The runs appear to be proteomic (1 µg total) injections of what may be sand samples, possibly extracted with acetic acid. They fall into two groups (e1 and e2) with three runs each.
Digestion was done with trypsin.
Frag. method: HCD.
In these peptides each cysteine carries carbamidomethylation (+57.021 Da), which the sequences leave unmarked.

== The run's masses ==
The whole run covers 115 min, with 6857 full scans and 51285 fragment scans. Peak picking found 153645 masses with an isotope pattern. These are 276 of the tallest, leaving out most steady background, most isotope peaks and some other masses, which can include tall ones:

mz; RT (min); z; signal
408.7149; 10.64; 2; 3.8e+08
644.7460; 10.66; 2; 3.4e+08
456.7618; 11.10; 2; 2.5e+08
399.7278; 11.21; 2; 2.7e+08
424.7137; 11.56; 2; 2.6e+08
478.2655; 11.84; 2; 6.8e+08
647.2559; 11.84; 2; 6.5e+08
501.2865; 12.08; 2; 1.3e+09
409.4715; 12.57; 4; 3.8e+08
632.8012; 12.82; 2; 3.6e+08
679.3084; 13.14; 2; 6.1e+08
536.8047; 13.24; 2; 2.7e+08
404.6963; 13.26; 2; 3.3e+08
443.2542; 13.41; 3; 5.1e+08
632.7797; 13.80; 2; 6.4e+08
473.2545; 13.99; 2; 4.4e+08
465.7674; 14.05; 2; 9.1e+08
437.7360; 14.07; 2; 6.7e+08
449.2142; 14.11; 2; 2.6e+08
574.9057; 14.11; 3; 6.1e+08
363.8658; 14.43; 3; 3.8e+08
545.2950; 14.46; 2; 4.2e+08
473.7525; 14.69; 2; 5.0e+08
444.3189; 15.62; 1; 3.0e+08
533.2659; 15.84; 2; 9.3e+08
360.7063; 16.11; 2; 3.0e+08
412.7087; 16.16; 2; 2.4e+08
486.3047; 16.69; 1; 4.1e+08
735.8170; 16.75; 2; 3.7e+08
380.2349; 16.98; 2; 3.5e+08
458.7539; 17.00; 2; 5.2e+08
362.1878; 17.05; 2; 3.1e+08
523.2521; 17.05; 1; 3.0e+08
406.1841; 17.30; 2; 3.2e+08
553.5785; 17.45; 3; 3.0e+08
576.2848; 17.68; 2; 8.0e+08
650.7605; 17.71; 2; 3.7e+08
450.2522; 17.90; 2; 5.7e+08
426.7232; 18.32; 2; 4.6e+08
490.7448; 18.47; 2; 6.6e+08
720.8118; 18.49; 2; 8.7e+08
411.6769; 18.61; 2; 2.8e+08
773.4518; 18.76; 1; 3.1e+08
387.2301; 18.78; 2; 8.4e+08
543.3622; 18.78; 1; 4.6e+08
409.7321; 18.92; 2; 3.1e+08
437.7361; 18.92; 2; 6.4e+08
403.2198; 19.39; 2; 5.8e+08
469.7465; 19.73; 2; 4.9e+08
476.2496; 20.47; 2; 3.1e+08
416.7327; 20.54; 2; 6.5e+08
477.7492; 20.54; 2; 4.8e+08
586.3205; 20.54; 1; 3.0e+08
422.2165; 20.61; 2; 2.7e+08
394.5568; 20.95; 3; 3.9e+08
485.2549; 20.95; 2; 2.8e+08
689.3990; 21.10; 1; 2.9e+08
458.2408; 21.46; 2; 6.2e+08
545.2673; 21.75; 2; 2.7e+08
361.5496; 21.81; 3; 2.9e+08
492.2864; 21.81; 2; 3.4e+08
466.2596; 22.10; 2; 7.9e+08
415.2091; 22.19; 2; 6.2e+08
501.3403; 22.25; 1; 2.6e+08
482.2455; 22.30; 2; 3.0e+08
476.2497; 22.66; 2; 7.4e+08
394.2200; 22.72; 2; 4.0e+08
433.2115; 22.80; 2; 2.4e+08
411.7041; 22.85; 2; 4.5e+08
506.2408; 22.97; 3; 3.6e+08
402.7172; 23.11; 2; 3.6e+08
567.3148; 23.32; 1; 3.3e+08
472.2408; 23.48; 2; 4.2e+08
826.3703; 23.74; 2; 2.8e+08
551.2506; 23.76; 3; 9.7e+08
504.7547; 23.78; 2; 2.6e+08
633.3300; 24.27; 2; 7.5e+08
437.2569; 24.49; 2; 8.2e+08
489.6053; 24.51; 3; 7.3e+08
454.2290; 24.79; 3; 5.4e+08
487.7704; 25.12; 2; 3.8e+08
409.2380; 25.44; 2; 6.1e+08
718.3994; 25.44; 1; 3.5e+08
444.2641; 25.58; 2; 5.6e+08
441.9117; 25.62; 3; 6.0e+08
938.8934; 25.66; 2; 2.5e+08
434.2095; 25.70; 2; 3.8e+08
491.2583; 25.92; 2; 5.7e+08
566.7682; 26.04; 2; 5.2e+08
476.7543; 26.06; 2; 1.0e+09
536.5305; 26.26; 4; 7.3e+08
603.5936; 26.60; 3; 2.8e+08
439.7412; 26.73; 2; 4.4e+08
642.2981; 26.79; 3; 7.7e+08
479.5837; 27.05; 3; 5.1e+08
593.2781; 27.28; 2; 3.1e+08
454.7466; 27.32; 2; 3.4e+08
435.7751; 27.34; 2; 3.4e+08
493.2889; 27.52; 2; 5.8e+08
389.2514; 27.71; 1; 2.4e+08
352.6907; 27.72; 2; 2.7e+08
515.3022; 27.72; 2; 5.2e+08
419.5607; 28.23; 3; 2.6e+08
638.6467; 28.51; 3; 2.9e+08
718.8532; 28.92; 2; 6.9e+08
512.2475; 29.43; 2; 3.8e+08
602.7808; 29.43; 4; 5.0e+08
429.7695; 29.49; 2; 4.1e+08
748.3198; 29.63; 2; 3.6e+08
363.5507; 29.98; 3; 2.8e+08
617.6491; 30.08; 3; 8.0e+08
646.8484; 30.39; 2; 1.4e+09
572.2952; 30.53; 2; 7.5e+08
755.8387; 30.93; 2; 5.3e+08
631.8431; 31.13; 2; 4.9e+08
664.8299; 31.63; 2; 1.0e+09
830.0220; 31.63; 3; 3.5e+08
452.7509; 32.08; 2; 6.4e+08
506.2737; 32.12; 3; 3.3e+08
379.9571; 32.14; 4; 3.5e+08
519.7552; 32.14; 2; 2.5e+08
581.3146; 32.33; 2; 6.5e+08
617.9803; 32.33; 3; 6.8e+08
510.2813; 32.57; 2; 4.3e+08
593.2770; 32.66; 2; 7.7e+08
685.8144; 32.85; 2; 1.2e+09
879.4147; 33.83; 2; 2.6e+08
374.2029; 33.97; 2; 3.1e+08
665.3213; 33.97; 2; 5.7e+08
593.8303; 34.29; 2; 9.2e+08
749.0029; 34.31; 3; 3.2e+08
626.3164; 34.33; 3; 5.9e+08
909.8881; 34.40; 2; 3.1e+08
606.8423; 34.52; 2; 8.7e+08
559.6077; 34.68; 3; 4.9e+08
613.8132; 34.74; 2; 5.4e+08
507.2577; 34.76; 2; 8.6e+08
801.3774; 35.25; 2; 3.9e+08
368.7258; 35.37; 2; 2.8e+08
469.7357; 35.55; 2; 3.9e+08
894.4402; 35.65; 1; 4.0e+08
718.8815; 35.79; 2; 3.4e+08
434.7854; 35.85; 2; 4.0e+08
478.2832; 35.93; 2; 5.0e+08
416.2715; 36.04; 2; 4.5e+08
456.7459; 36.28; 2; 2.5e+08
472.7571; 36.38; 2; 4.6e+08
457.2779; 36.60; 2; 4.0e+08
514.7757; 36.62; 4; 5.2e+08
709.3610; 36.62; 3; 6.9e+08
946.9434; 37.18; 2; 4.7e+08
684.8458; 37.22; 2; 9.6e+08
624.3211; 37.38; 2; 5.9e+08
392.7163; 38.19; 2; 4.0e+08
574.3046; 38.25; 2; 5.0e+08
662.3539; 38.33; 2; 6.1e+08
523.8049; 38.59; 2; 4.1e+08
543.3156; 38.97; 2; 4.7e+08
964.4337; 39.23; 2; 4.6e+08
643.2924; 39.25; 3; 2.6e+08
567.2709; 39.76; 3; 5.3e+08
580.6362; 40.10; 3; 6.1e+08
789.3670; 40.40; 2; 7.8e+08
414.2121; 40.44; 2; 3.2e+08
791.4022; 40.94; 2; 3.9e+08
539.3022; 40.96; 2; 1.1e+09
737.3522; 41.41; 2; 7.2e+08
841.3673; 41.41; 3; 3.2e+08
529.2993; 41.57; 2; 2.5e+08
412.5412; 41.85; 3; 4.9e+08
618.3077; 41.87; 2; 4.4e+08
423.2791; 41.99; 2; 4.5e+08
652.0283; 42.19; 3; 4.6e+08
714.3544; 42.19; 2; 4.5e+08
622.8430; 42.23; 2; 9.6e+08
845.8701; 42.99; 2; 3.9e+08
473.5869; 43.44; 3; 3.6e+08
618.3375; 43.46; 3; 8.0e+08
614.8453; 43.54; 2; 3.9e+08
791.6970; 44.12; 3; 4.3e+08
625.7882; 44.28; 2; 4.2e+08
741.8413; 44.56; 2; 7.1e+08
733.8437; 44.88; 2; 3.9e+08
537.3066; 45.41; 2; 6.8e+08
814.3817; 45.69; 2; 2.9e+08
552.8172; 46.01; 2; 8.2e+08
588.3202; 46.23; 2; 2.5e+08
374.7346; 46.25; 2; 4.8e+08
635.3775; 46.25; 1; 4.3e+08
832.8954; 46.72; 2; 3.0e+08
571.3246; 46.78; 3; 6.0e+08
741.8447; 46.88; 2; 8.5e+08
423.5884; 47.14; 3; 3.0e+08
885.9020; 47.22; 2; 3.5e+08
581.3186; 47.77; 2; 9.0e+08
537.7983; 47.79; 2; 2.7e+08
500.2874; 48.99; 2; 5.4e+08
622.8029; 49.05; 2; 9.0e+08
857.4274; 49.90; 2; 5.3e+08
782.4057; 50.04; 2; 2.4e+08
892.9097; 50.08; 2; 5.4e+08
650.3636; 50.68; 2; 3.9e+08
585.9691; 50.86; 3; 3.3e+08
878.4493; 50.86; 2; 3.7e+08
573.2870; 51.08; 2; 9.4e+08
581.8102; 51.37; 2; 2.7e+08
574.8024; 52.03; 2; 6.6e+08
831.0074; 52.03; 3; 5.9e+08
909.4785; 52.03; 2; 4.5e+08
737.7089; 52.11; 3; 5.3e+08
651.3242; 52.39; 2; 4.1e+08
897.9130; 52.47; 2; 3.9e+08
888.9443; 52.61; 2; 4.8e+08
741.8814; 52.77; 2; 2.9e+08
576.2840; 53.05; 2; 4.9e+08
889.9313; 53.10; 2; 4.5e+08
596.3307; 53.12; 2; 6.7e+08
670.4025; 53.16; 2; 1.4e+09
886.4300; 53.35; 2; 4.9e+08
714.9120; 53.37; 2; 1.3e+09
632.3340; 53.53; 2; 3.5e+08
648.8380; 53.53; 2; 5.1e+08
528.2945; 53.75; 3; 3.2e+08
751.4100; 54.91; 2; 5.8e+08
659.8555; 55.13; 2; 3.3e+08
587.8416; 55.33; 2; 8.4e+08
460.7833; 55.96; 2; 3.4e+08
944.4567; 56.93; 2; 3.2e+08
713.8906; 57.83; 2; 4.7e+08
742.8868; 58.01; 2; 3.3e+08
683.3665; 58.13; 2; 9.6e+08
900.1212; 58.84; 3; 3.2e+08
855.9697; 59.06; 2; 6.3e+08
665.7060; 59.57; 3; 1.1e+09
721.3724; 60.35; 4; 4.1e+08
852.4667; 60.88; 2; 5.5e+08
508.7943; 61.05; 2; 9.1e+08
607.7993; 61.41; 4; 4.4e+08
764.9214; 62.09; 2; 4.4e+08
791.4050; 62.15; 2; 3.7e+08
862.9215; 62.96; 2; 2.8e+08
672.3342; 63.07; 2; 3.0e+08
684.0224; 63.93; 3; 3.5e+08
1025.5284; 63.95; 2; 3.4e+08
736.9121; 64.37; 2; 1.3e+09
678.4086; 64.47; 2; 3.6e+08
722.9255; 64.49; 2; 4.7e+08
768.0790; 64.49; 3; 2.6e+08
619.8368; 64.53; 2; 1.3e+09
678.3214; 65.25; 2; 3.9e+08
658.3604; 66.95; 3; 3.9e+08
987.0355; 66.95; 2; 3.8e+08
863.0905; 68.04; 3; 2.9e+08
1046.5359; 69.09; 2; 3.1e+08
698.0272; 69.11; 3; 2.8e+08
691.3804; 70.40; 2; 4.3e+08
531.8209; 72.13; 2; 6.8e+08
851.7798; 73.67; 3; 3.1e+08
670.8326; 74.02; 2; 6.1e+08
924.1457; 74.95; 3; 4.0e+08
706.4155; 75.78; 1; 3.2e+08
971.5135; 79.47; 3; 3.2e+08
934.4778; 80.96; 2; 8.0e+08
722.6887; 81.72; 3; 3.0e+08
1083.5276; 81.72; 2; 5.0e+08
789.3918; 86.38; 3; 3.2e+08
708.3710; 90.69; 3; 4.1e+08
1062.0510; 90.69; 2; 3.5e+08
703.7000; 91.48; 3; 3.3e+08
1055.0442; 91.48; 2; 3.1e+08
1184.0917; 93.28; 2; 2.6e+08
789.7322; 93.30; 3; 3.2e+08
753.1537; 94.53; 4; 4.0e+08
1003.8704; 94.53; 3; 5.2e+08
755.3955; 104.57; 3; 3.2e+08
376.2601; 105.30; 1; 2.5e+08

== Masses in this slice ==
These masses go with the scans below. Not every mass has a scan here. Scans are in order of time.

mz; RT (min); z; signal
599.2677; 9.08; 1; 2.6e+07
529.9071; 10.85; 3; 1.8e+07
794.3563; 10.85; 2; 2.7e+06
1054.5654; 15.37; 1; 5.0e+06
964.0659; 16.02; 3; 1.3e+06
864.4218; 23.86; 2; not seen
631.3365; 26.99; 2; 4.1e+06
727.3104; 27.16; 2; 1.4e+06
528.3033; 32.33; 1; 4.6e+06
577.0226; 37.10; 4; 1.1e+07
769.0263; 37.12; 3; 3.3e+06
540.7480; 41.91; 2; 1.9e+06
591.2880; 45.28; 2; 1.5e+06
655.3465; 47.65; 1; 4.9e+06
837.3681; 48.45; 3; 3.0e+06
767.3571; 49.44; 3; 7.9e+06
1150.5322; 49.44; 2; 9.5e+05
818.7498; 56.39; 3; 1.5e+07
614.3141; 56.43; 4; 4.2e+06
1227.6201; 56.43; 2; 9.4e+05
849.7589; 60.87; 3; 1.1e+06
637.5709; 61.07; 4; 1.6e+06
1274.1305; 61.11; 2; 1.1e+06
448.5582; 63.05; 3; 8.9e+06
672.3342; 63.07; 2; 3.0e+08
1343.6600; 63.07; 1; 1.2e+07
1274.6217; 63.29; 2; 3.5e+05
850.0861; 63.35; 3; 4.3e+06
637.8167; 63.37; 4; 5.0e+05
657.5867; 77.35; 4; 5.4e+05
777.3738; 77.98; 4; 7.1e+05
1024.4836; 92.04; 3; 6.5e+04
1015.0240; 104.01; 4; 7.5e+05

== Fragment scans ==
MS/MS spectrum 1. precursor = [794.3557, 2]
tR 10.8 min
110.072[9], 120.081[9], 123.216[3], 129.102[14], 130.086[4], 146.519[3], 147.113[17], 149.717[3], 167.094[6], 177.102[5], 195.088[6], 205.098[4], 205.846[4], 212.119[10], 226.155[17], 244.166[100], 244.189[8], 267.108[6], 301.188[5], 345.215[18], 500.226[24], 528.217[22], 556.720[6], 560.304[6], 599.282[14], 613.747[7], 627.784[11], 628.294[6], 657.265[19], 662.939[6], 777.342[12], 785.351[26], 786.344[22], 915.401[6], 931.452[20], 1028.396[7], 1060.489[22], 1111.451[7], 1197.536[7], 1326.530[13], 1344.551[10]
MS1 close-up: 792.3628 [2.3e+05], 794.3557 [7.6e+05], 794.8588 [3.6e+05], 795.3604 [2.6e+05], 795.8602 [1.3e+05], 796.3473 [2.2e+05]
What each peak is:
147.113  y1 +K
244.166  y2 +P
345.215  y3 +T
560.304  y5 +TN
931.452  y8 +QEN
1060.489  y9 +E
1197.536  y10 +H
599.282  y10(2+)
627.784  y11(2+) +G
205.098  b2 +FG
528.217  b5 +EGH
657.265  b6 +E
1028.396  b9 +QEN
1344.551  b12 +TNT
129.102  y1-H2O
130.086  y1-NH3
226.155  y2-H2O
1111.451  b10-H2O
556.720  b10-NH3(2+)
613.747  b11-NH3(2+)
1326.530  b12-H2O
177.102  a2
500.226  a5
785.351  parent-H2O(2+)
167.094  internal GH-CO
195.088  internal GH
267.108  internal HE
110.072  imm(H)
120.081  imm(F)
Best hit: FGEGHEQENTNTPK
ID confidence: very strong
Alternative assignments: none

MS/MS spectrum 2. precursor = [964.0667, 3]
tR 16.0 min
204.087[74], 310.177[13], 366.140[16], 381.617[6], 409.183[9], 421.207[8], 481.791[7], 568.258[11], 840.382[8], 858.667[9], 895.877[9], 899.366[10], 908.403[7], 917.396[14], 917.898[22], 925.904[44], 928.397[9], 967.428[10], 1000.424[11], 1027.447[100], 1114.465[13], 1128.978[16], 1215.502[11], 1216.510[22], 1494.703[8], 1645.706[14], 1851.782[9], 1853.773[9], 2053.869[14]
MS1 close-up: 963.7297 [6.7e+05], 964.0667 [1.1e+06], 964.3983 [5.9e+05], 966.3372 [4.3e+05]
What each peak is:
310.177  y2 +YK
568.258  y4 +EE
899.366  y7 +SED
1000.424  y8 +T
1114.465  y9 +N
1215.502  y10 +T
409.183  b4
421.207  y3-H2O
204.087  oxonium HexNAc
366.140  oxonium HexHexNAc
925.904  Y0(2+)
1027.447  Y1(2+)
1128.978  Y2(2+)
2053.869  Y1
Best hit: AEAHNITNTSEDEEYK carrying about 1038 Da of N-glycan of unsettled composition, taking the precursor as the M+1 isotope peak
ID confidence: strong
Alternative assignments: none

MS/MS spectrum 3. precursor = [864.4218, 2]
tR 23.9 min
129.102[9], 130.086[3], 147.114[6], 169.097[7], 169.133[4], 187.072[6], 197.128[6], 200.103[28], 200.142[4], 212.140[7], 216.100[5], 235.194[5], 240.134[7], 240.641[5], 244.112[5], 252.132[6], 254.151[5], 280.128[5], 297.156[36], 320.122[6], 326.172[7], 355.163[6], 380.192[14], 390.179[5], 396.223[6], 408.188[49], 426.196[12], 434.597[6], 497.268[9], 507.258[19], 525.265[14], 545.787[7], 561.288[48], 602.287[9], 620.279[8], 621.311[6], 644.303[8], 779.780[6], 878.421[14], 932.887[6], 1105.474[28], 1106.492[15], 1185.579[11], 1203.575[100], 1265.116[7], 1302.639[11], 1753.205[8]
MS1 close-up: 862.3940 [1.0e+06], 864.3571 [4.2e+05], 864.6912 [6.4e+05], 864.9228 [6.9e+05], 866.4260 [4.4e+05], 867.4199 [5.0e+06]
What each peak is:
147.114  y1 +K
561.288  y5
878.421  y8 +SET
1203.575  y11 +PVE
602.287  y11(2+)
1302.639  y12 +V
426.196  b4
525.265  b5 +V
129.102  y1-H2O
130.086  y1-NH3
1185.579  y11-H2O
280.128  b3-H2O
408.188  b4-H2O
507.258  b5-H2O
497.268  a5
169.097  internal PA
169.133  internal VP-CO
197.128  internal VP
200.103  internal AQ
297.156  internal PAQ
326.172  internal PVE
396.223  internal PAQV
Best hit: EPAQVPVESETPETSK
ID confidence: strong
Alternative assignments: none

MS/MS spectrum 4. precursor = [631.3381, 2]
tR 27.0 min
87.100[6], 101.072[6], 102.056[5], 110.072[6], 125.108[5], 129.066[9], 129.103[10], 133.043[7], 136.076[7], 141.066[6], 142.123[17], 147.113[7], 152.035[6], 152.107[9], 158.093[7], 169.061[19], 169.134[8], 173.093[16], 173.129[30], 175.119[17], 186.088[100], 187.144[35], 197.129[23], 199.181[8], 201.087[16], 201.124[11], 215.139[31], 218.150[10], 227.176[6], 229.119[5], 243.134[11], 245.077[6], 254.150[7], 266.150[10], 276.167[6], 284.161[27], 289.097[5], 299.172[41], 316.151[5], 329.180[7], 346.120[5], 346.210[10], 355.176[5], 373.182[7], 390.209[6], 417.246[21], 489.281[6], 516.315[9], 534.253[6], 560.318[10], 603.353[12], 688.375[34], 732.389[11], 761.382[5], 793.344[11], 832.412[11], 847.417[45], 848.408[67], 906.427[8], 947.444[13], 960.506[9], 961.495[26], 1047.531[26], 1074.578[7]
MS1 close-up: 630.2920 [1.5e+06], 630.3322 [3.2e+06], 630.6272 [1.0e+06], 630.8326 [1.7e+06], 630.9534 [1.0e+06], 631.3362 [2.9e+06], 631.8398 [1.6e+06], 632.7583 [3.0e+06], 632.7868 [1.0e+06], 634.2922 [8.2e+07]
What each peak is:
147.113  y1 +K
218.150  y2 +A
346.210  y3 +Q
417.246  y4 +A
516.315  y5 +V
603.353  y6 +S
732.389  y7 +E
847.417  y8 +D
960.506  y9 +I
1047.531  y10 +S
215.139  b2 +LT
129.103  y1-H2O
201.124  y2-NH3
329.180  y3-NH3
197.129  b2-H2O
284.161  b3-H2O
187.144  a2
299.172  internal VAQ
316.151  internal SID
101.072  imm(Q)
102.056  imm(E)
Best hit: LTSIDESVAQAK
ID confidence: very strong
Alternative assignments: none

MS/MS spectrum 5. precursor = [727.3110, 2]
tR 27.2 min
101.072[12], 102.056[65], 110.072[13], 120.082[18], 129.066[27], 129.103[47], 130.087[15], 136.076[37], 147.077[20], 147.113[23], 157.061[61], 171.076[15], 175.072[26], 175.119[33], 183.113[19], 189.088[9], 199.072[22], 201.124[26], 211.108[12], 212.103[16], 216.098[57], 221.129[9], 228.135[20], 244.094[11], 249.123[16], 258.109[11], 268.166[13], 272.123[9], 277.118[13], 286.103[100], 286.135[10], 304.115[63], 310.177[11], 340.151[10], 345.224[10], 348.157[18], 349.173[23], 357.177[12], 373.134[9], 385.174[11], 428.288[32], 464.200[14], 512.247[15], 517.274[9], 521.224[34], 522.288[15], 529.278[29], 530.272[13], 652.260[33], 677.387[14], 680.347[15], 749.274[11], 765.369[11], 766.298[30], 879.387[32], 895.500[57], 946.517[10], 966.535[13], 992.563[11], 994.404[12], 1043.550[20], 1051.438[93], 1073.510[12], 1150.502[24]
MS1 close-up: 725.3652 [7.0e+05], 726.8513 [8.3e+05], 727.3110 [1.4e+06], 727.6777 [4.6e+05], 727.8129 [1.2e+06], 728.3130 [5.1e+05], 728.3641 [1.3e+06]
What each peak is:
147.113  y1 +K
349.173  y3 +SD
464.200  y4 +D
521.224  y5 +G
652.260  y6 +M
766.298  y7 +N
879.387  y8 +L
994.404  y9 +D
1051.438  y10 +G
1150.502  y11 +V
175.072  b2 +SS
304.115  b3 +E
129.103  y1-H2O
130.087  y1-NH3
749.274  y7-NH3
157.061  b2-H2O
286.103  b3-H2O
385.174  b4-H2O
147.077  a2
228.135  internal LN
272.123  internal VGD
102.056  imm(E)
Best hit: SSEVGDLNMGDSDK
ID confidence: very strong
Alternative assignments: none

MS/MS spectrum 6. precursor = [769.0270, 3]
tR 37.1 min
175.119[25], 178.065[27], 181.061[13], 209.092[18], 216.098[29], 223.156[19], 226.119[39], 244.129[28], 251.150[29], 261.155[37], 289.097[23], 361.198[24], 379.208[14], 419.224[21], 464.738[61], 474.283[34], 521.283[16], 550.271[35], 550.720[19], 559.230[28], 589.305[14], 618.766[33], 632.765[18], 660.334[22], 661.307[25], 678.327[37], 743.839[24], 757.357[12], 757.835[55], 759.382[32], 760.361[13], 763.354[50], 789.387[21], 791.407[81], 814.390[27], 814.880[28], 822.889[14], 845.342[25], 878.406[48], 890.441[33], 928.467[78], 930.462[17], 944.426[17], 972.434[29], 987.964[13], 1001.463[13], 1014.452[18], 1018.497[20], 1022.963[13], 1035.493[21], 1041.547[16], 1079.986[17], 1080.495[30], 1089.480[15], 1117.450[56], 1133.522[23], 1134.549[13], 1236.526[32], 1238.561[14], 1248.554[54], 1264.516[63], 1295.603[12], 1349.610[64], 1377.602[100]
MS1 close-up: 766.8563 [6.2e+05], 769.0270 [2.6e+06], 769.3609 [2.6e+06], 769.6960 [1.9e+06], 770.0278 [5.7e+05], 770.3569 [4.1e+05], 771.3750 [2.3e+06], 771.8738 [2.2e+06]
What each peak is:
261.155  y2 +NK
419.224  y4 +GT
550.271  y5 +M
678.327  y6 +Q
791.407  y7 +L
928.467  y8 +H
464.738  y8(2+)
1041.547  y9 +I
521.283  y9(2+)
987.964  y17(2+)
216.098  b2 +TN
845.342  b7
1117.450  b10 +SQG
559.230  b10(2+)
1264.516  b11 +F
632.765  b11(2+)
1377.602  b12 +I
757.835  b13(2+) +H
814.390  b14(2+) +L
878.406  b15(2+) +Q
972.434  b17(2+) +MG
1022.963  b18(2+) +T
1079.986  b19(2+) +N
244.129  y2-NH3
661.307  y6-NH3
550.720  b10-NH3(2+)
1014.452  b18-NH3(2+)
1236.526  a11
1349.610  a12
763.354  parent-NH3(3+)
223.156  internal IH-CO
251.150  internal IH
379.208  internal HLQ
1080.495  b19(2+) isotope
Best hit: TNDQDRDSQGFIHLQMGTNK
ID confidence: very strong
Alternative assignments: none

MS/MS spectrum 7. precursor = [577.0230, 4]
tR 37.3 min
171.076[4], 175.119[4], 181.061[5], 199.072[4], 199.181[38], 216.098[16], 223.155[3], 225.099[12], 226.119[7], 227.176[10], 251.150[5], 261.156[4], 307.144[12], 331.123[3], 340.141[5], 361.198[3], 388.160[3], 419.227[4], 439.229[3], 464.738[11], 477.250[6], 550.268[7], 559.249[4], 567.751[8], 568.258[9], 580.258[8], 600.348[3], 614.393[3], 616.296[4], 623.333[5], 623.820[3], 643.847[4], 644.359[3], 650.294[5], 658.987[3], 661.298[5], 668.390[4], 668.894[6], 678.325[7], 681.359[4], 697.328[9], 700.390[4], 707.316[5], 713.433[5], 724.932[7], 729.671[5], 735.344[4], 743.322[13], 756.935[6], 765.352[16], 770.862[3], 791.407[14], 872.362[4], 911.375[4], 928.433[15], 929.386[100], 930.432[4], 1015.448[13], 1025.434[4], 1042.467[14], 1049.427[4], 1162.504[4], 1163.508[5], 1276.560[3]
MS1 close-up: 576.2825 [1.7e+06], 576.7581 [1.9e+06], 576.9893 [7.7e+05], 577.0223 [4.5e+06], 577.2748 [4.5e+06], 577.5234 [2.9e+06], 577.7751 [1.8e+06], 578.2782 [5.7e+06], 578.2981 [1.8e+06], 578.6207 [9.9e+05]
Same neutral mass as scan 6, at another charge and at about the same time. The peaks in common include that scan's b2, y2, y4, y5, y6, y7 and y8(2+).
What each peak is:
261.156  y2 +NK
419.227  y4 +GT
550.268  y5 +M
678.325  y6 +Q
791.407  y7 +L
464.738  y8(2+) +H
616.296  y16(3+)
658.987  y17(3+) +Q
697.328  y18(3+) +D
735.344  y19(3+) +N
216.098  b2 +TN
331.123  b3 +D
661.298  y6-NH3
199.072  b2-NH3
Best hit: TNDQDRDSQGFIHLQMGTNK
ID confidence: very strong
Alternative assignments: none

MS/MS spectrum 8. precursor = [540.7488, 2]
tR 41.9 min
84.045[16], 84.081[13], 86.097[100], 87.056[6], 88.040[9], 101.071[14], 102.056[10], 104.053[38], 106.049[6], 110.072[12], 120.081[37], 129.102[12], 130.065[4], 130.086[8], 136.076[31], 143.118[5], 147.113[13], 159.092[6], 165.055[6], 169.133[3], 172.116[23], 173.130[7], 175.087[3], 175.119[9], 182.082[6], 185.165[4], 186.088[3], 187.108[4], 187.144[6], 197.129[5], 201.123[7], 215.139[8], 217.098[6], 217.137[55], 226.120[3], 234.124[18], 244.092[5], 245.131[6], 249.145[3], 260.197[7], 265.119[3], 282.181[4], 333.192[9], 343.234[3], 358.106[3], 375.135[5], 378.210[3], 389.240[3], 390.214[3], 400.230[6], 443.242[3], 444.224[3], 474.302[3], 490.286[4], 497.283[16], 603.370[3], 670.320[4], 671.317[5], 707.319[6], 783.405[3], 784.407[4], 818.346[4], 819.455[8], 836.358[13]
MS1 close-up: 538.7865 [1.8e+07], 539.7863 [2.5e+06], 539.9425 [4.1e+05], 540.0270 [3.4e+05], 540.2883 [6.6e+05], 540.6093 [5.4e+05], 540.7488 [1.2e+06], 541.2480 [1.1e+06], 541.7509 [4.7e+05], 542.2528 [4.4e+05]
What each peak is:
147.113  y1 +K
333.192  y2 +W
707.319  y5 +MDQ
836.358  y6 +E
245.131  b2 +MI
129.102  y1-H2O
130.086  y1-NH3
443.242  y3-H2O
444.224  y3-NH3
818.346  y6-H2O
217.137  a2
375.135  internal MDQ
84.045  imm(E-H2O)
84.081  imm(K-NH3)
86.097  imm(L/I)
88.040  imm(D)
101.071  imm(Q)
102.056  imm(E)
104.053  imm(M)
159.092  imm(W)
Best hit: MIEMDQWK
ID confidence: very strong
Alternative assignments: none

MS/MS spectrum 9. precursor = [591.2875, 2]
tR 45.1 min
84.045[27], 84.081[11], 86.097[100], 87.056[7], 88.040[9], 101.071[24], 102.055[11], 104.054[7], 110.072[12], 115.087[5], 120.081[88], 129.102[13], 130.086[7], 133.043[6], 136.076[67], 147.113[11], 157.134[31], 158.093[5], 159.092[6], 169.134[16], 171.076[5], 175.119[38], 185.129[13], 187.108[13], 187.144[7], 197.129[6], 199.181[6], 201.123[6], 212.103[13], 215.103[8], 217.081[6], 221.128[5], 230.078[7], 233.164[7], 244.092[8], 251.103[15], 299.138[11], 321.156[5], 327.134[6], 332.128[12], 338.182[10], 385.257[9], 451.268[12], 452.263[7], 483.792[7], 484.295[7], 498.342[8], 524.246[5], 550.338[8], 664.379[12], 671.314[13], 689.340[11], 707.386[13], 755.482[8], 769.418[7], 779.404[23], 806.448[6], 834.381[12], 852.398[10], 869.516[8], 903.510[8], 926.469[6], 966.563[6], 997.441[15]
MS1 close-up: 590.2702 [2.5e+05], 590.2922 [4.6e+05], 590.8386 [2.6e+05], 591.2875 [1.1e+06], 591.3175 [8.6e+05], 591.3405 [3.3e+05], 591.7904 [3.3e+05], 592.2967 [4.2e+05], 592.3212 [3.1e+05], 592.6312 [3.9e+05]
What each peak is:
175.119  y1 +R
524.246  y4 +YGE
671.314  y5 +F
834.381  y6 +Y
997.441  y7 +Y
185.129  b2 +AI
158.093  y1-NH3
157.134  a2
299.138  internal YY-CO
327.134  internal YY
84.045  imm(E-H2O)
86.097  imm(L/I)
102.055  imm(E)
120.081  imm(F)
136.076  imm(Y)
Best hit: AIYYFYGER
ID confidence: very strong
Alternative assignments: none

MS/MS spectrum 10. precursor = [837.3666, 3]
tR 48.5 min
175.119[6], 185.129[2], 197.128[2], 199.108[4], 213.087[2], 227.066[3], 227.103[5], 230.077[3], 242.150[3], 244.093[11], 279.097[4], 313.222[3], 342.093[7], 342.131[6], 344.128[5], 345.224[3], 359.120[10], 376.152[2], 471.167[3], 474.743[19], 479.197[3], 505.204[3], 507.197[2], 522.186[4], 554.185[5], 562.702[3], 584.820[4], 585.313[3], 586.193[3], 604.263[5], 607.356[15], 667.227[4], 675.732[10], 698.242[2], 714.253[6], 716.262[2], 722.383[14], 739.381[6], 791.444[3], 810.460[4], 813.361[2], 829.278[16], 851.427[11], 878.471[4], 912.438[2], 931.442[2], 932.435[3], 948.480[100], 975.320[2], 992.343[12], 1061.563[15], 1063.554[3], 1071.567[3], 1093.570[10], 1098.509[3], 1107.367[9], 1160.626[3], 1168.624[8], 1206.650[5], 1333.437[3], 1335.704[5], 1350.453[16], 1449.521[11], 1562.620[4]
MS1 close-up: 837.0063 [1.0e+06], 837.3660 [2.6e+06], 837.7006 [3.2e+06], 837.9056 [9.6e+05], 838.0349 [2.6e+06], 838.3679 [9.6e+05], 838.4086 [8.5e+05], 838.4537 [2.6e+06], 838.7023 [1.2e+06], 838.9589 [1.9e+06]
What each peak is:
175.119  y1 +R
345.224  y3 +VA
607.356  y5 +YV
722.383  y6 +D
851.427  y7 +E
948.480  y8 +P
474.743  y8(2+)
1061.563  y9 +I
1160.626  y10 +V
471.167  b4
586.193  b5 +D
714.253  b6 +Q
829.278  b7 +D
992.343  b8 +Y
1107.367  b9 +D
554.185  b9(2+)
1350.453  b11 +QD
675.732  b11(2+)
1449.521  b12 +V
1562.620  b13 +I
975.320  b8-NH3
1333.437  b11-NH3
716.262  b12-H2O(2+)
199.108  internal PE-CO
227.103  internal PE
244.093  internal DQ
279.097  internal DY
342.131  internal PED
359.120  internal DDQ
522.186  internal DQDY
604.263  internal PEDYV
Best hit: MSHDDQDYDQDVIPEDYVVAR
ID confidence: very strong
Alternative assignments: none

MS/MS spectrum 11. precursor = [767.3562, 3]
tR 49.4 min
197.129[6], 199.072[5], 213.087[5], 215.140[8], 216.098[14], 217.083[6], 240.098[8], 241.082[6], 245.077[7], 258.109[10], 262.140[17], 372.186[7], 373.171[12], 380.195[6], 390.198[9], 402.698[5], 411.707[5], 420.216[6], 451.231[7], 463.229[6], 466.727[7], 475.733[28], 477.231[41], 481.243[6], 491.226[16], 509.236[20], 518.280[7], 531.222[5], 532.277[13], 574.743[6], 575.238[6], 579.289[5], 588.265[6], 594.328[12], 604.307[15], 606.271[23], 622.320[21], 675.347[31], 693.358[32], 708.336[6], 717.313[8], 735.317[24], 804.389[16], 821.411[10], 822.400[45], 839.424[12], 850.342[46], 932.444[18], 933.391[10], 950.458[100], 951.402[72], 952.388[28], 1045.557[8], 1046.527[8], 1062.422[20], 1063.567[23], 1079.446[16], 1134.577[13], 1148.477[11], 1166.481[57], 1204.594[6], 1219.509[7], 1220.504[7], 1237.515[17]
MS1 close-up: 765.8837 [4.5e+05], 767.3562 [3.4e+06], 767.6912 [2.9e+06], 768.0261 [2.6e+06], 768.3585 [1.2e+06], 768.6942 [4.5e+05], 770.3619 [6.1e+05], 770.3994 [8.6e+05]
What each peak is:
262.140  y2 +DK
390.198  y3 +Q
477.231  y4 +S
606.271  y5 +E
735.317  y6 +E
850.342  y7 +D
1079.446  y9 +QT
1166.481  y10 +S
1237.515  y11 +A
509.236  b4
622.320  b5 +L
693.358  b6 +A
822.400  b7 +E
411.707  b7(2+)
950.458  b8 +Q
475.733  b8(2+)
532.277  b9(2+) +L
1134.577  b10 +A
372.186  y3-H2O
373.171  y3-NH3
588.265  y5-H2O
717.313  y6-H2O
1062.422  y9-NH3
531.222  y9-H2O(2+)
1148.477  y10-H2O
574.743  y10-H2O(2+)
1219.509  y11-H2O
1220.504  y11-NH3
491.226  b4-H2O
604.307  b5-H2O
804.389  b7-H2O
402.698  b7-H2O(2+)
932.444  b8-H2O
466.727  b8-H2O(2+)
1204.594  b11-NH3
215.140  a2
481.243  a4
594.328  a5
199.072  internal TD-H2O
216.098  internal SQ
217.083  internal TD
240.098  internal EQ-H2O
245.077  internal DE
258.109  internal EQ
380.195  internal LEH
451.231  internal EHLA
Best hit: ELEHLAEQLASQTDEESQDK
ID confidence: very strong
Alternative assignments: none

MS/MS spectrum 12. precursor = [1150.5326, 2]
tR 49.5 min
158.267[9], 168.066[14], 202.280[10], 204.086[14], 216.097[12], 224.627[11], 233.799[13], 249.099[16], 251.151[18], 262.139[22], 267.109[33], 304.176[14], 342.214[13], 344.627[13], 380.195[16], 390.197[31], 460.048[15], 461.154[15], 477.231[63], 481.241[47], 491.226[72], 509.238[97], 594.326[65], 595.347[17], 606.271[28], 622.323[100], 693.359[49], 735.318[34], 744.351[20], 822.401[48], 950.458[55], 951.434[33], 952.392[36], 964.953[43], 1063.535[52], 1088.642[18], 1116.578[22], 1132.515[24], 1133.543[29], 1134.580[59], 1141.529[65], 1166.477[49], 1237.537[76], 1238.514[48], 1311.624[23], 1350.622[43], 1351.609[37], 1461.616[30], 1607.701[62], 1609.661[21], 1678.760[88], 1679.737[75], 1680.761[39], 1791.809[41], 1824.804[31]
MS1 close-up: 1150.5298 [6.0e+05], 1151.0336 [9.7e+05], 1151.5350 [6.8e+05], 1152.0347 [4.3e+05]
Same neutral mass as scan 11, in a different charge state and at about the same time. Shared peaks include that scan's b10, y2, y3, y4, y5, y6, y10 and y11.
What each peak is:
262.139  y2 +DK
390.197  y3 +Q
477.231  y4 +S
606.271  y5 +E
735.318  y6 +E
1166.477  y10
1237.537  y11 +A
1350.622  y12 +L
1607.701  y14 +EQ
1678.760  y15 +A
1791.809  y16 +L
964.953  y17(2+) +H
509.238  b4
622.323  b5 +L
693.359  b6 +A
822.401  b7 +E
950.458  b8 +Q
1063.535  b9 +L
1134.580  b10 +A
1461.616  y13-NH3
491.226  b4-H2O
1116.578  b10-H2O
481.241  a4
594.326  a5
1141.529  parent-H2O(2+)
216.097  internal SQ
249.099  internal EH-H2O
251.151  internal HL
267.109  internal EH
380.195  internal LEH
461.154  internal DEES
Best hit: ELEHLAEQLASQTDEESQDK
ID confidence: very strong
Alternative assignments: none

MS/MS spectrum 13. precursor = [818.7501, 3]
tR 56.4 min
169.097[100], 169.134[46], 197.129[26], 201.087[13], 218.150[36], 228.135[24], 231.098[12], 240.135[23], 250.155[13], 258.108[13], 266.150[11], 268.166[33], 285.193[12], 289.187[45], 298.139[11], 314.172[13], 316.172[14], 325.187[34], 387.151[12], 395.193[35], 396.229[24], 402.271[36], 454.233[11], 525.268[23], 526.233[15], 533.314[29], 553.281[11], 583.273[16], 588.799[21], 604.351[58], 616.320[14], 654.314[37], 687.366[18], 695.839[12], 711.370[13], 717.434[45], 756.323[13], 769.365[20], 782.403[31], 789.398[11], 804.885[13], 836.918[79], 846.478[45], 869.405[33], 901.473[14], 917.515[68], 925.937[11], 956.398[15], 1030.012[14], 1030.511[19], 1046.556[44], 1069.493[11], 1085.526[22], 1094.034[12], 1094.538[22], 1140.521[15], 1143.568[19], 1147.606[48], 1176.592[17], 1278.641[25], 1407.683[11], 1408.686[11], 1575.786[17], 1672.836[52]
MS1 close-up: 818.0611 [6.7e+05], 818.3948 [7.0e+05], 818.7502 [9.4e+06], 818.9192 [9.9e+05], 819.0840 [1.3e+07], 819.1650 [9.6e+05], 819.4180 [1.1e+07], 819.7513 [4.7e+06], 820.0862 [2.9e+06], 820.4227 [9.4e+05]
What each peak is:
218.150  y2 +AK
289.187  y3 +A
402.271  y4 +L
533.314  y5 +M
604.351  y6 +A
717.434  y7 +I
846.478  y8 +E
917.515  y9 +A
1046.556  y10 +E
1147.606  y11 +T
1278.641  y12 +M
1407.683  y13 +E
1575.786  y15 +PA
1672.836  y16 +P
836.918  y16(2+)
1030.012  y19(2+) +EEK
1094.034  y20(2+) +Q
1143.568  y21(2+) +V
169.097  b2 +AP
268.166  b3 +V
396.229  b4 +Q
525.268  b5 +E
654.314  b6 +E
782.403  b7 +K
1176.592  b11
588.799  b11(2+)
1408.686  b13 +MT
769.365  b14(2+) +E
804.885  b15(2+) +A
869.405  b16(2+) +E
1085.526  y20-NH3(2+)
250.155  b3-H2O
695.839  b13-H2O(2+)
169.134  internal PV-CO
197.129  internal PV
201.087  internal AE
228.135  internal VQ
231.098  internal TE
258.108  internal QE
266.150  internal PPA
298.139  internal PAE
314.172  internal AEI
316.172  internal IAM
325.187  internal PVQ
387.151  internal QEE
395.193  internal PPAE
454.233  internal PVQE
526.233  internal PPAEM
583.273  internal PVQEE
711.370  internal PVQEEK
1030.511  y19(2+) isotope
1094.538  y20(2+) isotope
Best hit: APVQEEKPPAEMTEAEIAMLAAK
ID confidence: very strong
Alternative assignments: none

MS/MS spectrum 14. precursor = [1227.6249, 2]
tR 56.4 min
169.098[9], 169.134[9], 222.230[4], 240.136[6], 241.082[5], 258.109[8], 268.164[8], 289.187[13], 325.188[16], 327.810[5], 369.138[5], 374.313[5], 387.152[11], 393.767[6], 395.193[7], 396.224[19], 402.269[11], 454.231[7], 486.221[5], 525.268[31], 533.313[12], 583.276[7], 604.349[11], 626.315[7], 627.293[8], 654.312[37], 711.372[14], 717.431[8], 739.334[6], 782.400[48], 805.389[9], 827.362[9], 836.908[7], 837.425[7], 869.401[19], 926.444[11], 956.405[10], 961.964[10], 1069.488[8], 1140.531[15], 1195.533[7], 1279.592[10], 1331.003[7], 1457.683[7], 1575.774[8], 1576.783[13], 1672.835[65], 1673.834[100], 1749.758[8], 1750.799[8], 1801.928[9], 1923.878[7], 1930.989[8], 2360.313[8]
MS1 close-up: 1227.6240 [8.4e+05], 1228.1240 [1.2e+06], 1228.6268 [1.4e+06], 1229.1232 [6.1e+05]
Same neutral mass as scan 13, at another charge and at about the same time. The peaks in common include that scan's y3, y4, y5, y6, y7, y15, y16 and y16(2+).
What each peak is:
289.187  y3 +AAK
402.269  y4 +L
533.313  y5 +M
604.349  y6 +A
717.431  y7 +I
1575.774  y15
1672.835  y16 +P
836.908  y16(2+)
169.098  b2 +AP
268.164  b3 +V
396.224  b4 +Q
525.268  b5 +E
654.312  b6 +E
782.400  b7 +K
869.401  b16(2+)
626.315  a6
258.109  internal QE
325.188  internal PVQ
369.138  internal QEE-H2O
387.152  internal QEE
395.193  internal PPAE
454.231  internal PVQE
486.221  internal VQEE
1576.783  y15 isotope
1673.834  y16 isotope
Best hit: APVQEEKPPAEMTEAEIAMLAAK
ID confidence: very strong
Alternative assignments: none

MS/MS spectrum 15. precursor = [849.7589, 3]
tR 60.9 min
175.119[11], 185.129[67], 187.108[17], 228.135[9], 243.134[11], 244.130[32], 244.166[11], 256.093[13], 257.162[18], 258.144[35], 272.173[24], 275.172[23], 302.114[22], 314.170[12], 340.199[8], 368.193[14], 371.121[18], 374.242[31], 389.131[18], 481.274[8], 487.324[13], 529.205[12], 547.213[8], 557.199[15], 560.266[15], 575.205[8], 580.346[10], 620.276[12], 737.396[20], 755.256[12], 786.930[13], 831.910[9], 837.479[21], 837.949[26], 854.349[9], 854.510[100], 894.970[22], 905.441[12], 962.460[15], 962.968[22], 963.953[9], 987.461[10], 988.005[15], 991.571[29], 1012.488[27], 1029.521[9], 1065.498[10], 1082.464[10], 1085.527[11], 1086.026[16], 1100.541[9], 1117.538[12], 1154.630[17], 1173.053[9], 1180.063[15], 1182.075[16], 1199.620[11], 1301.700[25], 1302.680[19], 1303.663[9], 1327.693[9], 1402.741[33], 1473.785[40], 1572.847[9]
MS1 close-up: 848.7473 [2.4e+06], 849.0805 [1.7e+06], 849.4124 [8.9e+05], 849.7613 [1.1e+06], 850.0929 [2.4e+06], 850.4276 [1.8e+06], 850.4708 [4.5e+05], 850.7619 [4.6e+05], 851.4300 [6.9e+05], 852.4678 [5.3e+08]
What each peak is:
275.172  y2 +QK
374.242  y3 +V
487.324  y4 +I
244.166  y4(2+)
854.510  y8
991.571  y9 +H
1154.630  y10 +Y
1301.700  y11 +F
1402.741  y12 +T
1473.785  y13 +A
737.396  y13(2+)
1572.847  y14 +V
786.930  y14(2+)
894.970  y16(2+) +DT
988.005  y17(2+) +W
1117.538  y20(2+) +GSD
1182.075  y21(2+) +E
185.129  b2 +AI
314.170  b3 +E
257.162  y2-H2O
258.144  y2-NH3
837.479  y8-NH3
1173.053  y21-H2O(2+)
228.135  internal VQ
243.134  internal IE
302.114  internal DW
368.193  internal PNGV
389.131  internal EGSD
481.274  internal PNGVI
580.346  internal PNGVIV
Best hit: AIEGSDWDTVATFYHPNGVIVQK
ID confidence: very strong
Alternative assignments: none

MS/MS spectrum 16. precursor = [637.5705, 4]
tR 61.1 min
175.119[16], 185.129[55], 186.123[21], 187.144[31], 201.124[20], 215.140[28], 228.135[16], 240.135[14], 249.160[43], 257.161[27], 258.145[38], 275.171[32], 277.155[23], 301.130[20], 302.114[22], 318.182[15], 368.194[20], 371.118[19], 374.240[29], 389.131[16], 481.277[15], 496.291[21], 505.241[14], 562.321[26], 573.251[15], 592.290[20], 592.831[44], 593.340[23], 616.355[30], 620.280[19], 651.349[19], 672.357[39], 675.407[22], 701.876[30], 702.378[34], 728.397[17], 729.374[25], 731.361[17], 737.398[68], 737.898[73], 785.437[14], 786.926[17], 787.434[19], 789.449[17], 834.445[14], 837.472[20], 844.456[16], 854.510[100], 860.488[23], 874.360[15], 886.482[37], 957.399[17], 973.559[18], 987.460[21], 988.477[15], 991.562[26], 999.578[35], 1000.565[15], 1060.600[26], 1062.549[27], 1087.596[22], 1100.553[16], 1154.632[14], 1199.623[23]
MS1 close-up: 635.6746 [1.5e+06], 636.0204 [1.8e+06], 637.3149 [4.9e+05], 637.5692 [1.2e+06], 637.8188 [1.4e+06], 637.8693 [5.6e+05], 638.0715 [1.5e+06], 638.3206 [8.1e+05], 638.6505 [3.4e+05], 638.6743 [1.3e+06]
The same neutral mass as scan 15, at another charge and at about the same time. The peaks in common include scan 15's b2, y2, y3, y8, y9, y10, y13(2+) and y14(2+).
What each peak is:
275.171  y2 +QK
374.240  y3 +V
854.510  y8
991.562  y9 +H
496.291  y9(2+)
1154.632  y10 +Y
651.349  y11(2+) +F
701.876  y12(2+) +T
737.398  y13(2+) +A
786.926  y14(2+) +V
185.129  b2 +AI
573.251  b6
874.360  b8 +WD
257.161  y2-H2O
258.145  y2-NH3
837.472  y8-NH3
728.397  y13-H2O(2+)
957.399  b9-H2O
368.194  internal PNGV
389.131  internal EGSD
481.277  internal PNGVI
702.378  y12(2+) isotope
737.898  y13(2+) isotope
787.434  y14(2+) isotope
Best hit: AIEGSDWDTVATFYHPNGVIVQK
ID confidence: very strong
Alternative assignments: none

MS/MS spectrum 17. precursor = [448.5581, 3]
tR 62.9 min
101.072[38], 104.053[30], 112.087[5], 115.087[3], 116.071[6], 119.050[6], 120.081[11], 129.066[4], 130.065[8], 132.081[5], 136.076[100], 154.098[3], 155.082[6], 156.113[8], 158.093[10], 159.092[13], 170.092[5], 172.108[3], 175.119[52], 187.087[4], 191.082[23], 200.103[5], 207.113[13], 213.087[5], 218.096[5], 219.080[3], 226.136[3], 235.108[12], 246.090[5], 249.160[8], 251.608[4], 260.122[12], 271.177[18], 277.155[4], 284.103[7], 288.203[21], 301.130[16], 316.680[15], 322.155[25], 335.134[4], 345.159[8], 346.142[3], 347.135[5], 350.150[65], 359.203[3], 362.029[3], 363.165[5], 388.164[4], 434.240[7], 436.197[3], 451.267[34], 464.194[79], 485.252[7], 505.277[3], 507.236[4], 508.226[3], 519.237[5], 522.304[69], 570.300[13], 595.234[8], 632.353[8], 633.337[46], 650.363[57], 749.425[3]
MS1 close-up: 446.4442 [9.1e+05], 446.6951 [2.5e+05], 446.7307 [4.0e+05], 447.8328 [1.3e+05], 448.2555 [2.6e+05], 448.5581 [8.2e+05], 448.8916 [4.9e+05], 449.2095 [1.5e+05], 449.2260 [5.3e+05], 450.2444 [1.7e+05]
What each peak is:
175.119  y1 +R
288.203  y2 +L
451.267  y3 +Y
226.136  y3(2+)
522.304  y4 +A
650.363  y5 +Q
749.425  y6 +V
350.150  b2 +YW
464.194  b3 +N
595.234  b4 +M
158.093  y1-NH3
271.177  y2-NH3
434.240  y3-NH3
505.277  y4-NH3
633.337  y5-NH3
322.155  a2
436.197  a3
172.108  internal QA-CO
200.103  internal QA
207.113  internal AY-CO
218.096  internal NM-CO
235.108  internal AY
246.090  internal NM
249.160  internal YL-CO
277.155  internal YL
301.130  internal WN
345.159  internal NMV
363.165  internal QAY
101.072  imm(Q)
104.053  imm(M)
112.087  imm(R-NH3)
136.076  imm(Y)
159.092  imm(W)
Best hit: YWNMVQAYLR
ID confidence: very strong
Alternative assignments: none

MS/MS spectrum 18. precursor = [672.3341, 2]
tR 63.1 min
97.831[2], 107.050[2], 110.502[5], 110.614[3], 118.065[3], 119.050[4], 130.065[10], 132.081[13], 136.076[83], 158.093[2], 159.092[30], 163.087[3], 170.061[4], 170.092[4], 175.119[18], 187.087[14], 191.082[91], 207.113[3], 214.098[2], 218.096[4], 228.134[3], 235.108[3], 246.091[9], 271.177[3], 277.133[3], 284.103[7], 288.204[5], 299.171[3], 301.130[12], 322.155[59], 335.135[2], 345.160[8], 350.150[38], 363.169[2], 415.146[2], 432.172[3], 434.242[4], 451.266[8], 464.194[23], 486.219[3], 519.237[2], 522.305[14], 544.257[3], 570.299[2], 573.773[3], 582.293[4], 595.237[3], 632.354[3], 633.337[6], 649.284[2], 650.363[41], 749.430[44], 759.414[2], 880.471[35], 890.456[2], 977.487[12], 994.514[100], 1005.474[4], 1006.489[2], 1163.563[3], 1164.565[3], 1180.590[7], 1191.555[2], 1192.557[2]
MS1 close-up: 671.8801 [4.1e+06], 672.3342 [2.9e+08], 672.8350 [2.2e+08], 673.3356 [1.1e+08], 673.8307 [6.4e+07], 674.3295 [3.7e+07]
Same neutral mass as scan 17, in a different charge state and at about the same time. The peaks in common include scan 17's b3, b4, y1, y2, y3, y4, y5 and y6.
What each peak is:
175.119  y1 +R
288.204  y2 +L
451.266  y3 +Y
522.305  y4 +A
650.363  y5 +Q
749.430  y6 +V
880.471  y7 +M
994.514  y8 +N
1180.590  y9 +W
350.150  b2 +YW
464.194  b3 +N
595.237  b4 +M
158.093  y1-NH3
271.177  y2-NH3
434.242  y3-NH3
633.337  y5-NH3
977.487  y8-NH3
1163.563  y9-NH3
582.293  y9-NH3(2+)
322.155  a2
207.113  internal AY-CO
218.096  internal NM-CO
228.134  internal VQ
235.108  internal AY
246.091  internal NM
299.171  internal VQA
301.130  internal WN
345.160  internal NMV
363.169  internal QAY
432.172  internal WNM
136.076  imm(Y)
159.092  imm(W)
1164.565  y9-NH3 isotope
Best hit: YWNMVQAYLR
ID confidence: very strong
Alternative assignments: none

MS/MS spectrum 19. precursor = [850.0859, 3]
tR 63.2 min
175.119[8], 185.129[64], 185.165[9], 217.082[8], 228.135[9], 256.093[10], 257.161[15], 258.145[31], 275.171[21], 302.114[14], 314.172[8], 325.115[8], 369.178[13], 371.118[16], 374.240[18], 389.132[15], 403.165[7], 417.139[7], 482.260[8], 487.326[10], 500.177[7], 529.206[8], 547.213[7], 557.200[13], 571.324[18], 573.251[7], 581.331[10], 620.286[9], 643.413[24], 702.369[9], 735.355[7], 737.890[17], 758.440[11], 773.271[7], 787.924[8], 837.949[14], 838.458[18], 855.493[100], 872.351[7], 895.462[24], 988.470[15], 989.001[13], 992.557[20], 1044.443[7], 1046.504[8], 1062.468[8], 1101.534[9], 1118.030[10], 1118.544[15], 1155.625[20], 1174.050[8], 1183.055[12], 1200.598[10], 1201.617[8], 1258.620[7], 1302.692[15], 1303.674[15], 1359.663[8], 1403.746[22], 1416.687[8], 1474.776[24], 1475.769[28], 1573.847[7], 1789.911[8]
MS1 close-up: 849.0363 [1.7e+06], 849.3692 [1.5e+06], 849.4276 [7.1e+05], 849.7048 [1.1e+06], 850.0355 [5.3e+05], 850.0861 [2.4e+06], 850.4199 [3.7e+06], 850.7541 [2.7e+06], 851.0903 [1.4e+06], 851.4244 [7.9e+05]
Compared with scan 15, this peptide measures about 0.98 Da heavier. Recurring here: scan 15's b2, b3, y2, y3 and y4. Shifted by that mass: that scan's y8 to 855.493, y9 to 992.557, y10 to 1155.625, y11 to 1302.692, y12 to 1403.746.
What each peak is:
275.171  y2 +QK
374.240  y3 +V
487.326  y4 +I
643.413  y6 +GV
758.440  y7 +N(deam)
855.493  y8 +P
992.557  y9 +H
1155.625  y10 +Y
1302.692  y11 +F
1403.746  y12 +T
702.369  y12(2+)
1474.776  y13 +A
737.890  y13(2+)
1573.847  y14 +V
837.949  y15(2+) +T
1789.911  y16 +D
895.462  y16(2+)
1118.030  y20(2+)
185.129  b2 +AI
314.172  b3 +E
573.251  b6 +GSD
257.161  y2-H2O
258.145  y2-NH3
838.458  y8-NH3
1174.050  y21-NH3(2+)
217.082  internal DT
228.135  internal VQ
302.114  internal DW
369.178  internal PN(deam)GV
389.132  internal EGSD
403.165  internal WDT
417.139  internal DWD
482.260  internal PN(deam)GVI
581.331  internal PN(deam)GVIV
1475.769  y13 isotope
Best hit: AIEGSDWDTVATFYHPN(deam)GVIVQK
ID confidence: very strong
Alternative assignments: none

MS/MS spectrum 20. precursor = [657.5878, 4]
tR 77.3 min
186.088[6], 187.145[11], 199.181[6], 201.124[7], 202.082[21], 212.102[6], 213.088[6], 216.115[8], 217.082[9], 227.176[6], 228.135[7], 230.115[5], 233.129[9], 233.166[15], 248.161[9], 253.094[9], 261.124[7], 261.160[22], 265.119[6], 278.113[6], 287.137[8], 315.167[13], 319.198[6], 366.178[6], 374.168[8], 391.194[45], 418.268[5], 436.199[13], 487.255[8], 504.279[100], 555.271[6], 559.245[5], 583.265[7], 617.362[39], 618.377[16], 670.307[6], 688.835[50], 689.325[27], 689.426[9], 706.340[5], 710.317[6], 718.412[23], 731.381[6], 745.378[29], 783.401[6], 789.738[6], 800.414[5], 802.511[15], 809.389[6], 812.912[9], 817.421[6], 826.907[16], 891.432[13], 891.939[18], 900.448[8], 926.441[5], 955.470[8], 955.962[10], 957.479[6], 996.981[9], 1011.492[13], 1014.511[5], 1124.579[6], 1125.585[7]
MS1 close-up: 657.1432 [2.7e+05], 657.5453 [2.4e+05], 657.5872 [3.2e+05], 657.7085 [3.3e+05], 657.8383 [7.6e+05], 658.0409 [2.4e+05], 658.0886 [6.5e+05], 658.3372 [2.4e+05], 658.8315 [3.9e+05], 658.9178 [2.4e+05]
What each peak is:
391.194  y3 +SER
504.279  y4 +L
617.362  y5 +L
718.412  y6 +T
202.082  b2 +SN
315.167  b3 +L
583.265  b5 +MH
1011.492  b9
1124.579  b10 +I
688.835  b12(2+) +HD
745.378  b13(2+) +L
826.907  b14(2+) +Y
891.432  b15(2+) +E
287.137  y2-NH3
374.168  y3-NH3
487.255  y4-NH3
1014.511  y17-NH3(2+)
996.981  b17-H2O(2+)
555.271  a5
199.181  internal LL-CO
201.124  internal SL
212.102  internal QT-H2O
217.082  internal SE
227.176  internal LL
228.135  internal NL
230.115  internal QT
253.094  internal HD
366.178  internal DIH
891.939  b15(2+) isotope
1125.585  b10 isotope
Best hit: SNLMHSLLDIHDLYEQTLLSER
ID confidence: very strong
Alternative assignments: none

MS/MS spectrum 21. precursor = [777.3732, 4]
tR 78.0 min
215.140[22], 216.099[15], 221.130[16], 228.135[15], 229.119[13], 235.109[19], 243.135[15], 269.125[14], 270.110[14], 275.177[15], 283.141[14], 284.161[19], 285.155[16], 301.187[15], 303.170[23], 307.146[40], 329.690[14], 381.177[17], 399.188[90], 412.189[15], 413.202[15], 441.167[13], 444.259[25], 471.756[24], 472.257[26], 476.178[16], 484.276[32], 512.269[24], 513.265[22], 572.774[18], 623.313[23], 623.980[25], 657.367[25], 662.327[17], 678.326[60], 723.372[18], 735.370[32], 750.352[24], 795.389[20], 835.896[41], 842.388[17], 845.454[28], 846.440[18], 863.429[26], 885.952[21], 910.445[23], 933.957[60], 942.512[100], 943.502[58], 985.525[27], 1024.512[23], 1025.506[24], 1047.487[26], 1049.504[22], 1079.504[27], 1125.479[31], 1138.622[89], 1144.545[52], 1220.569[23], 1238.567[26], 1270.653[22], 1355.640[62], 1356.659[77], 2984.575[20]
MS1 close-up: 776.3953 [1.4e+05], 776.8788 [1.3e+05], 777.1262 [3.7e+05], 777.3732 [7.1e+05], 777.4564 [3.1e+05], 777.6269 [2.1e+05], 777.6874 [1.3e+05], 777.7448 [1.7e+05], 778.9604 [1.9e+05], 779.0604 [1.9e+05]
What each peak is:
307.146  y2 +CK
910.445  y7
1047.487  y8 +H
1144.545  y9 +P
572.774  y9(2+)
1355.640  y11 +PN
678.326  y11(2+)
835.896  y14(2+) +SDI
933.957  y16(2+) +PV
235.109  b2 +SF
1125.479  b11
1238.567  b12 +L
476.178  b5-H2O
228.135  internal IGG
284.161  internal PVS
399.188  internal PVSD
413.202  internal SDIP
472.257  internal PIGGF
512.269  internal PVSDI
Best hit: SFDGSCPIGGFLPVSDIPNPHDVELFCK at M+2
ID confidence: strong
Alternative assignments: none

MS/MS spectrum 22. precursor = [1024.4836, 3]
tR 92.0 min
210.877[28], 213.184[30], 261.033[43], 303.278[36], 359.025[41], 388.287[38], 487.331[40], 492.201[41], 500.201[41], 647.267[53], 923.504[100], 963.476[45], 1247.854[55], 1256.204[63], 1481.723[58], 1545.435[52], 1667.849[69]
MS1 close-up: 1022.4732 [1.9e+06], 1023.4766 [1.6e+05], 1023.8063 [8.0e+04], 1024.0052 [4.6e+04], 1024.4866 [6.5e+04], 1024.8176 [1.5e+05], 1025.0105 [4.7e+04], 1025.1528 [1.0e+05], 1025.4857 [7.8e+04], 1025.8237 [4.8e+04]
What each peak is:
487.331  y4
923.504  y7 +SWY
1481.723  y12
1667.849  y14 +SV
Best hit: ATNCWGNMENLISVETNDVSWYNILK
ID confidence: weak
Alternative assignments: none

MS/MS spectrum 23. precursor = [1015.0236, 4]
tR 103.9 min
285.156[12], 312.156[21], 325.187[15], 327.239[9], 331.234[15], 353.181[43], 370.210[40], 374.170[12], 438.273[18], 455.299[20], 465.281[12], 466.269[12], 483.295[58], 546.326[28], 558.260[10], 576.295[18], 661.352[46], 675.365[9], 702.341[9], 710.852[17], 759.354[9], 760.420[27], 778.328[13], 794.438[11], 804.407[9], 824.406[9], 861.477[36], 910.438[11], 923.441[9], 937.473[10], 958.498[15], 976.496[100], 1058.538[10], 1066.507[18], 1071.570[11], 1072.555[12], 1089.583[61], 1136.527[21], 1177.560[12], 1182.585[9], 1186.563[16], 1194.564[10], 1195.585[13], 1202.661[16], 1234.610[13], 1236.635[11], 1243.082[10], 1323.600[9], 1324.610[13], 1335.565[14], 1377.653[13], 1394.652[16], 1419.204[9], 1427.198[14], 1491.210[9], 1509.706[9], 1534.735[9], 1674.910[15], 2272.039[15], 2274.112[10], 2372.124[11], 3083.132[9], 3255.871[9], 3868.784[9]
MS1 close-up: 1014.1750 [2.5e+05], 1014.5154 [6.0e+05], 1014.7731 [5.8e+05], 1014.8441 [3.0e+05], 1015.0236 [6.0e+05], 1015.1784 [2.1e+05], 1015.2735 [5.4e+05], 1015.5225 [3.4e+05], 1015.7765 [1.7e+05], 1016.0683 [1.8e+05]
What each peak is:
331.234  y3 +LAK
546.326  y5 +SQ
661.352  y6 +D
760.420  y7 +V
861.477  y8 +T
976.496  y9 +D
1089.583  y10 +L
1202.661  y11 +I
1674.910  y15
370.210  b4
483.295  b5 +I
794.438  b8 +PVD
1058.538  b10 +YT
1377.653  b25(2+)
1427.198  b26(2+) +V
958.498  y9-H2O
1071.570  y10-H2O
1072.555  y10-NH3
353.181  b4-NH3
465.281  b5-H2O
466.269  b5-NH3
1182.585  b22-NH3(2+)
455.299  a5
312.156  internal PVD
374.170  internal PFE
Best hit: QLGAIPVDYTSDQATQELIEHAPFEVILDTVDSQLAK at M+2
ID confidence: strong
Alternative assignments: none

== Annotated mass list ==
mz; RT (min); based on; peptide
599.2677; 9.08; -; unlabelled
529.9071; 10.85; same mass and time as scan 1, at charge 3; FGEGHEQENTNTPK
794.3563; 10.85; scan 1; FGEGHEQENTNTPK
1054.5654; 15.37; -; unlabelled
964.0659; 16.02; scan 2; AEAHNITNTSEDEEYK with an N-glycan of about 1038 Da, composition not settled, taking the precursor as the M+1 isotope peak
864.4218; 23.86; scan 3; EPAQVPVESETPETSK
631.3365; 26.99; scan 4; LTSIDESVAQAK
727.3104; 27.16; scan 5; SSEVGDLNMGDSDK
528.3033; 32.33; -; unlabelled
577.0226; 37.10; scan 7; TNDQDRDSQGFIHLQMGTNK
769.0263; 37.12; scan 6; TNDQDRDSQGFIHLQMGTNK
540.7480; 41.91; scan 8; MIEMDQWK
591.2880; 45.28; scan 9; AIYYFYGER
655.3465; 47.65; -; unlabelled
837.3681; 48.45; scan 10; MSHDDQDYDQDVIPEDYVVAR
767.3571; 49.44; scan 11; ELEHLAEQLASQTDEESQDK
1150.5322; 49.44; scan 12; ELEHLAEQLASQTDEESQDK
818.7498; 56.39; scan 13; APVQEEKPPAEMTEAEIAMLAAK
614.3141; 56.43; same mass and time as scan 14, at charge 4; APVQEEKPPAEMTEAEIAMLAAK
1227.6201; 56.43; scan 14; APVQEEKPPAEMTEAEIAMLAAK
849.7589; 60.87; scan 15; AIEGSDWDTVATFYHPNGVIVQK
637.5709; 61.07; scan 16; AIEGSDWDTVATFYHPNGVIVQK
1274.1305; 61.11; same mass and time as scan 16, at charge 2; AIEGSDWDTVATFYHPNGVIVQK
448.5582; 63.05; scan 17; YWNMVQAYLR
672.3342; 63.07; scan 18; YWNMVQAYLR
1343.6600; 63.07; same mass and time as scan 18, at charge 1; YWNMVQAYLR
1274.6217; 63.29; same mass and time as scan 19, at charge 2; AIEGSDWDTVATFYHPN(deam)GVIVQK
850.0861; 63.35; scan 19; AIEGSDWDTVATFYHPN(deam)GVIVQK
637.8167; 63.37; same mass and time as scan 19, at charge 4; AIEGSDWDTVATFYHPN(deam)GVIVQK
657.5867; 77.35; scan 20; SNLMHSLLDIHDLYEQTLLSER
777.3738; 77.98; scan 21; SFDGSCPIGGFLPVSDIPNPHDVELFCK at M+2
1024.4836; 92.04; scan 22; ATNCWGNMENLISVETNDVSWYNILK (uncertain)
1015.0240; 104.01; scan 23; QLGAIPVDYTSDQATQELIEHAPFEVILDTVDSQLAK at M+2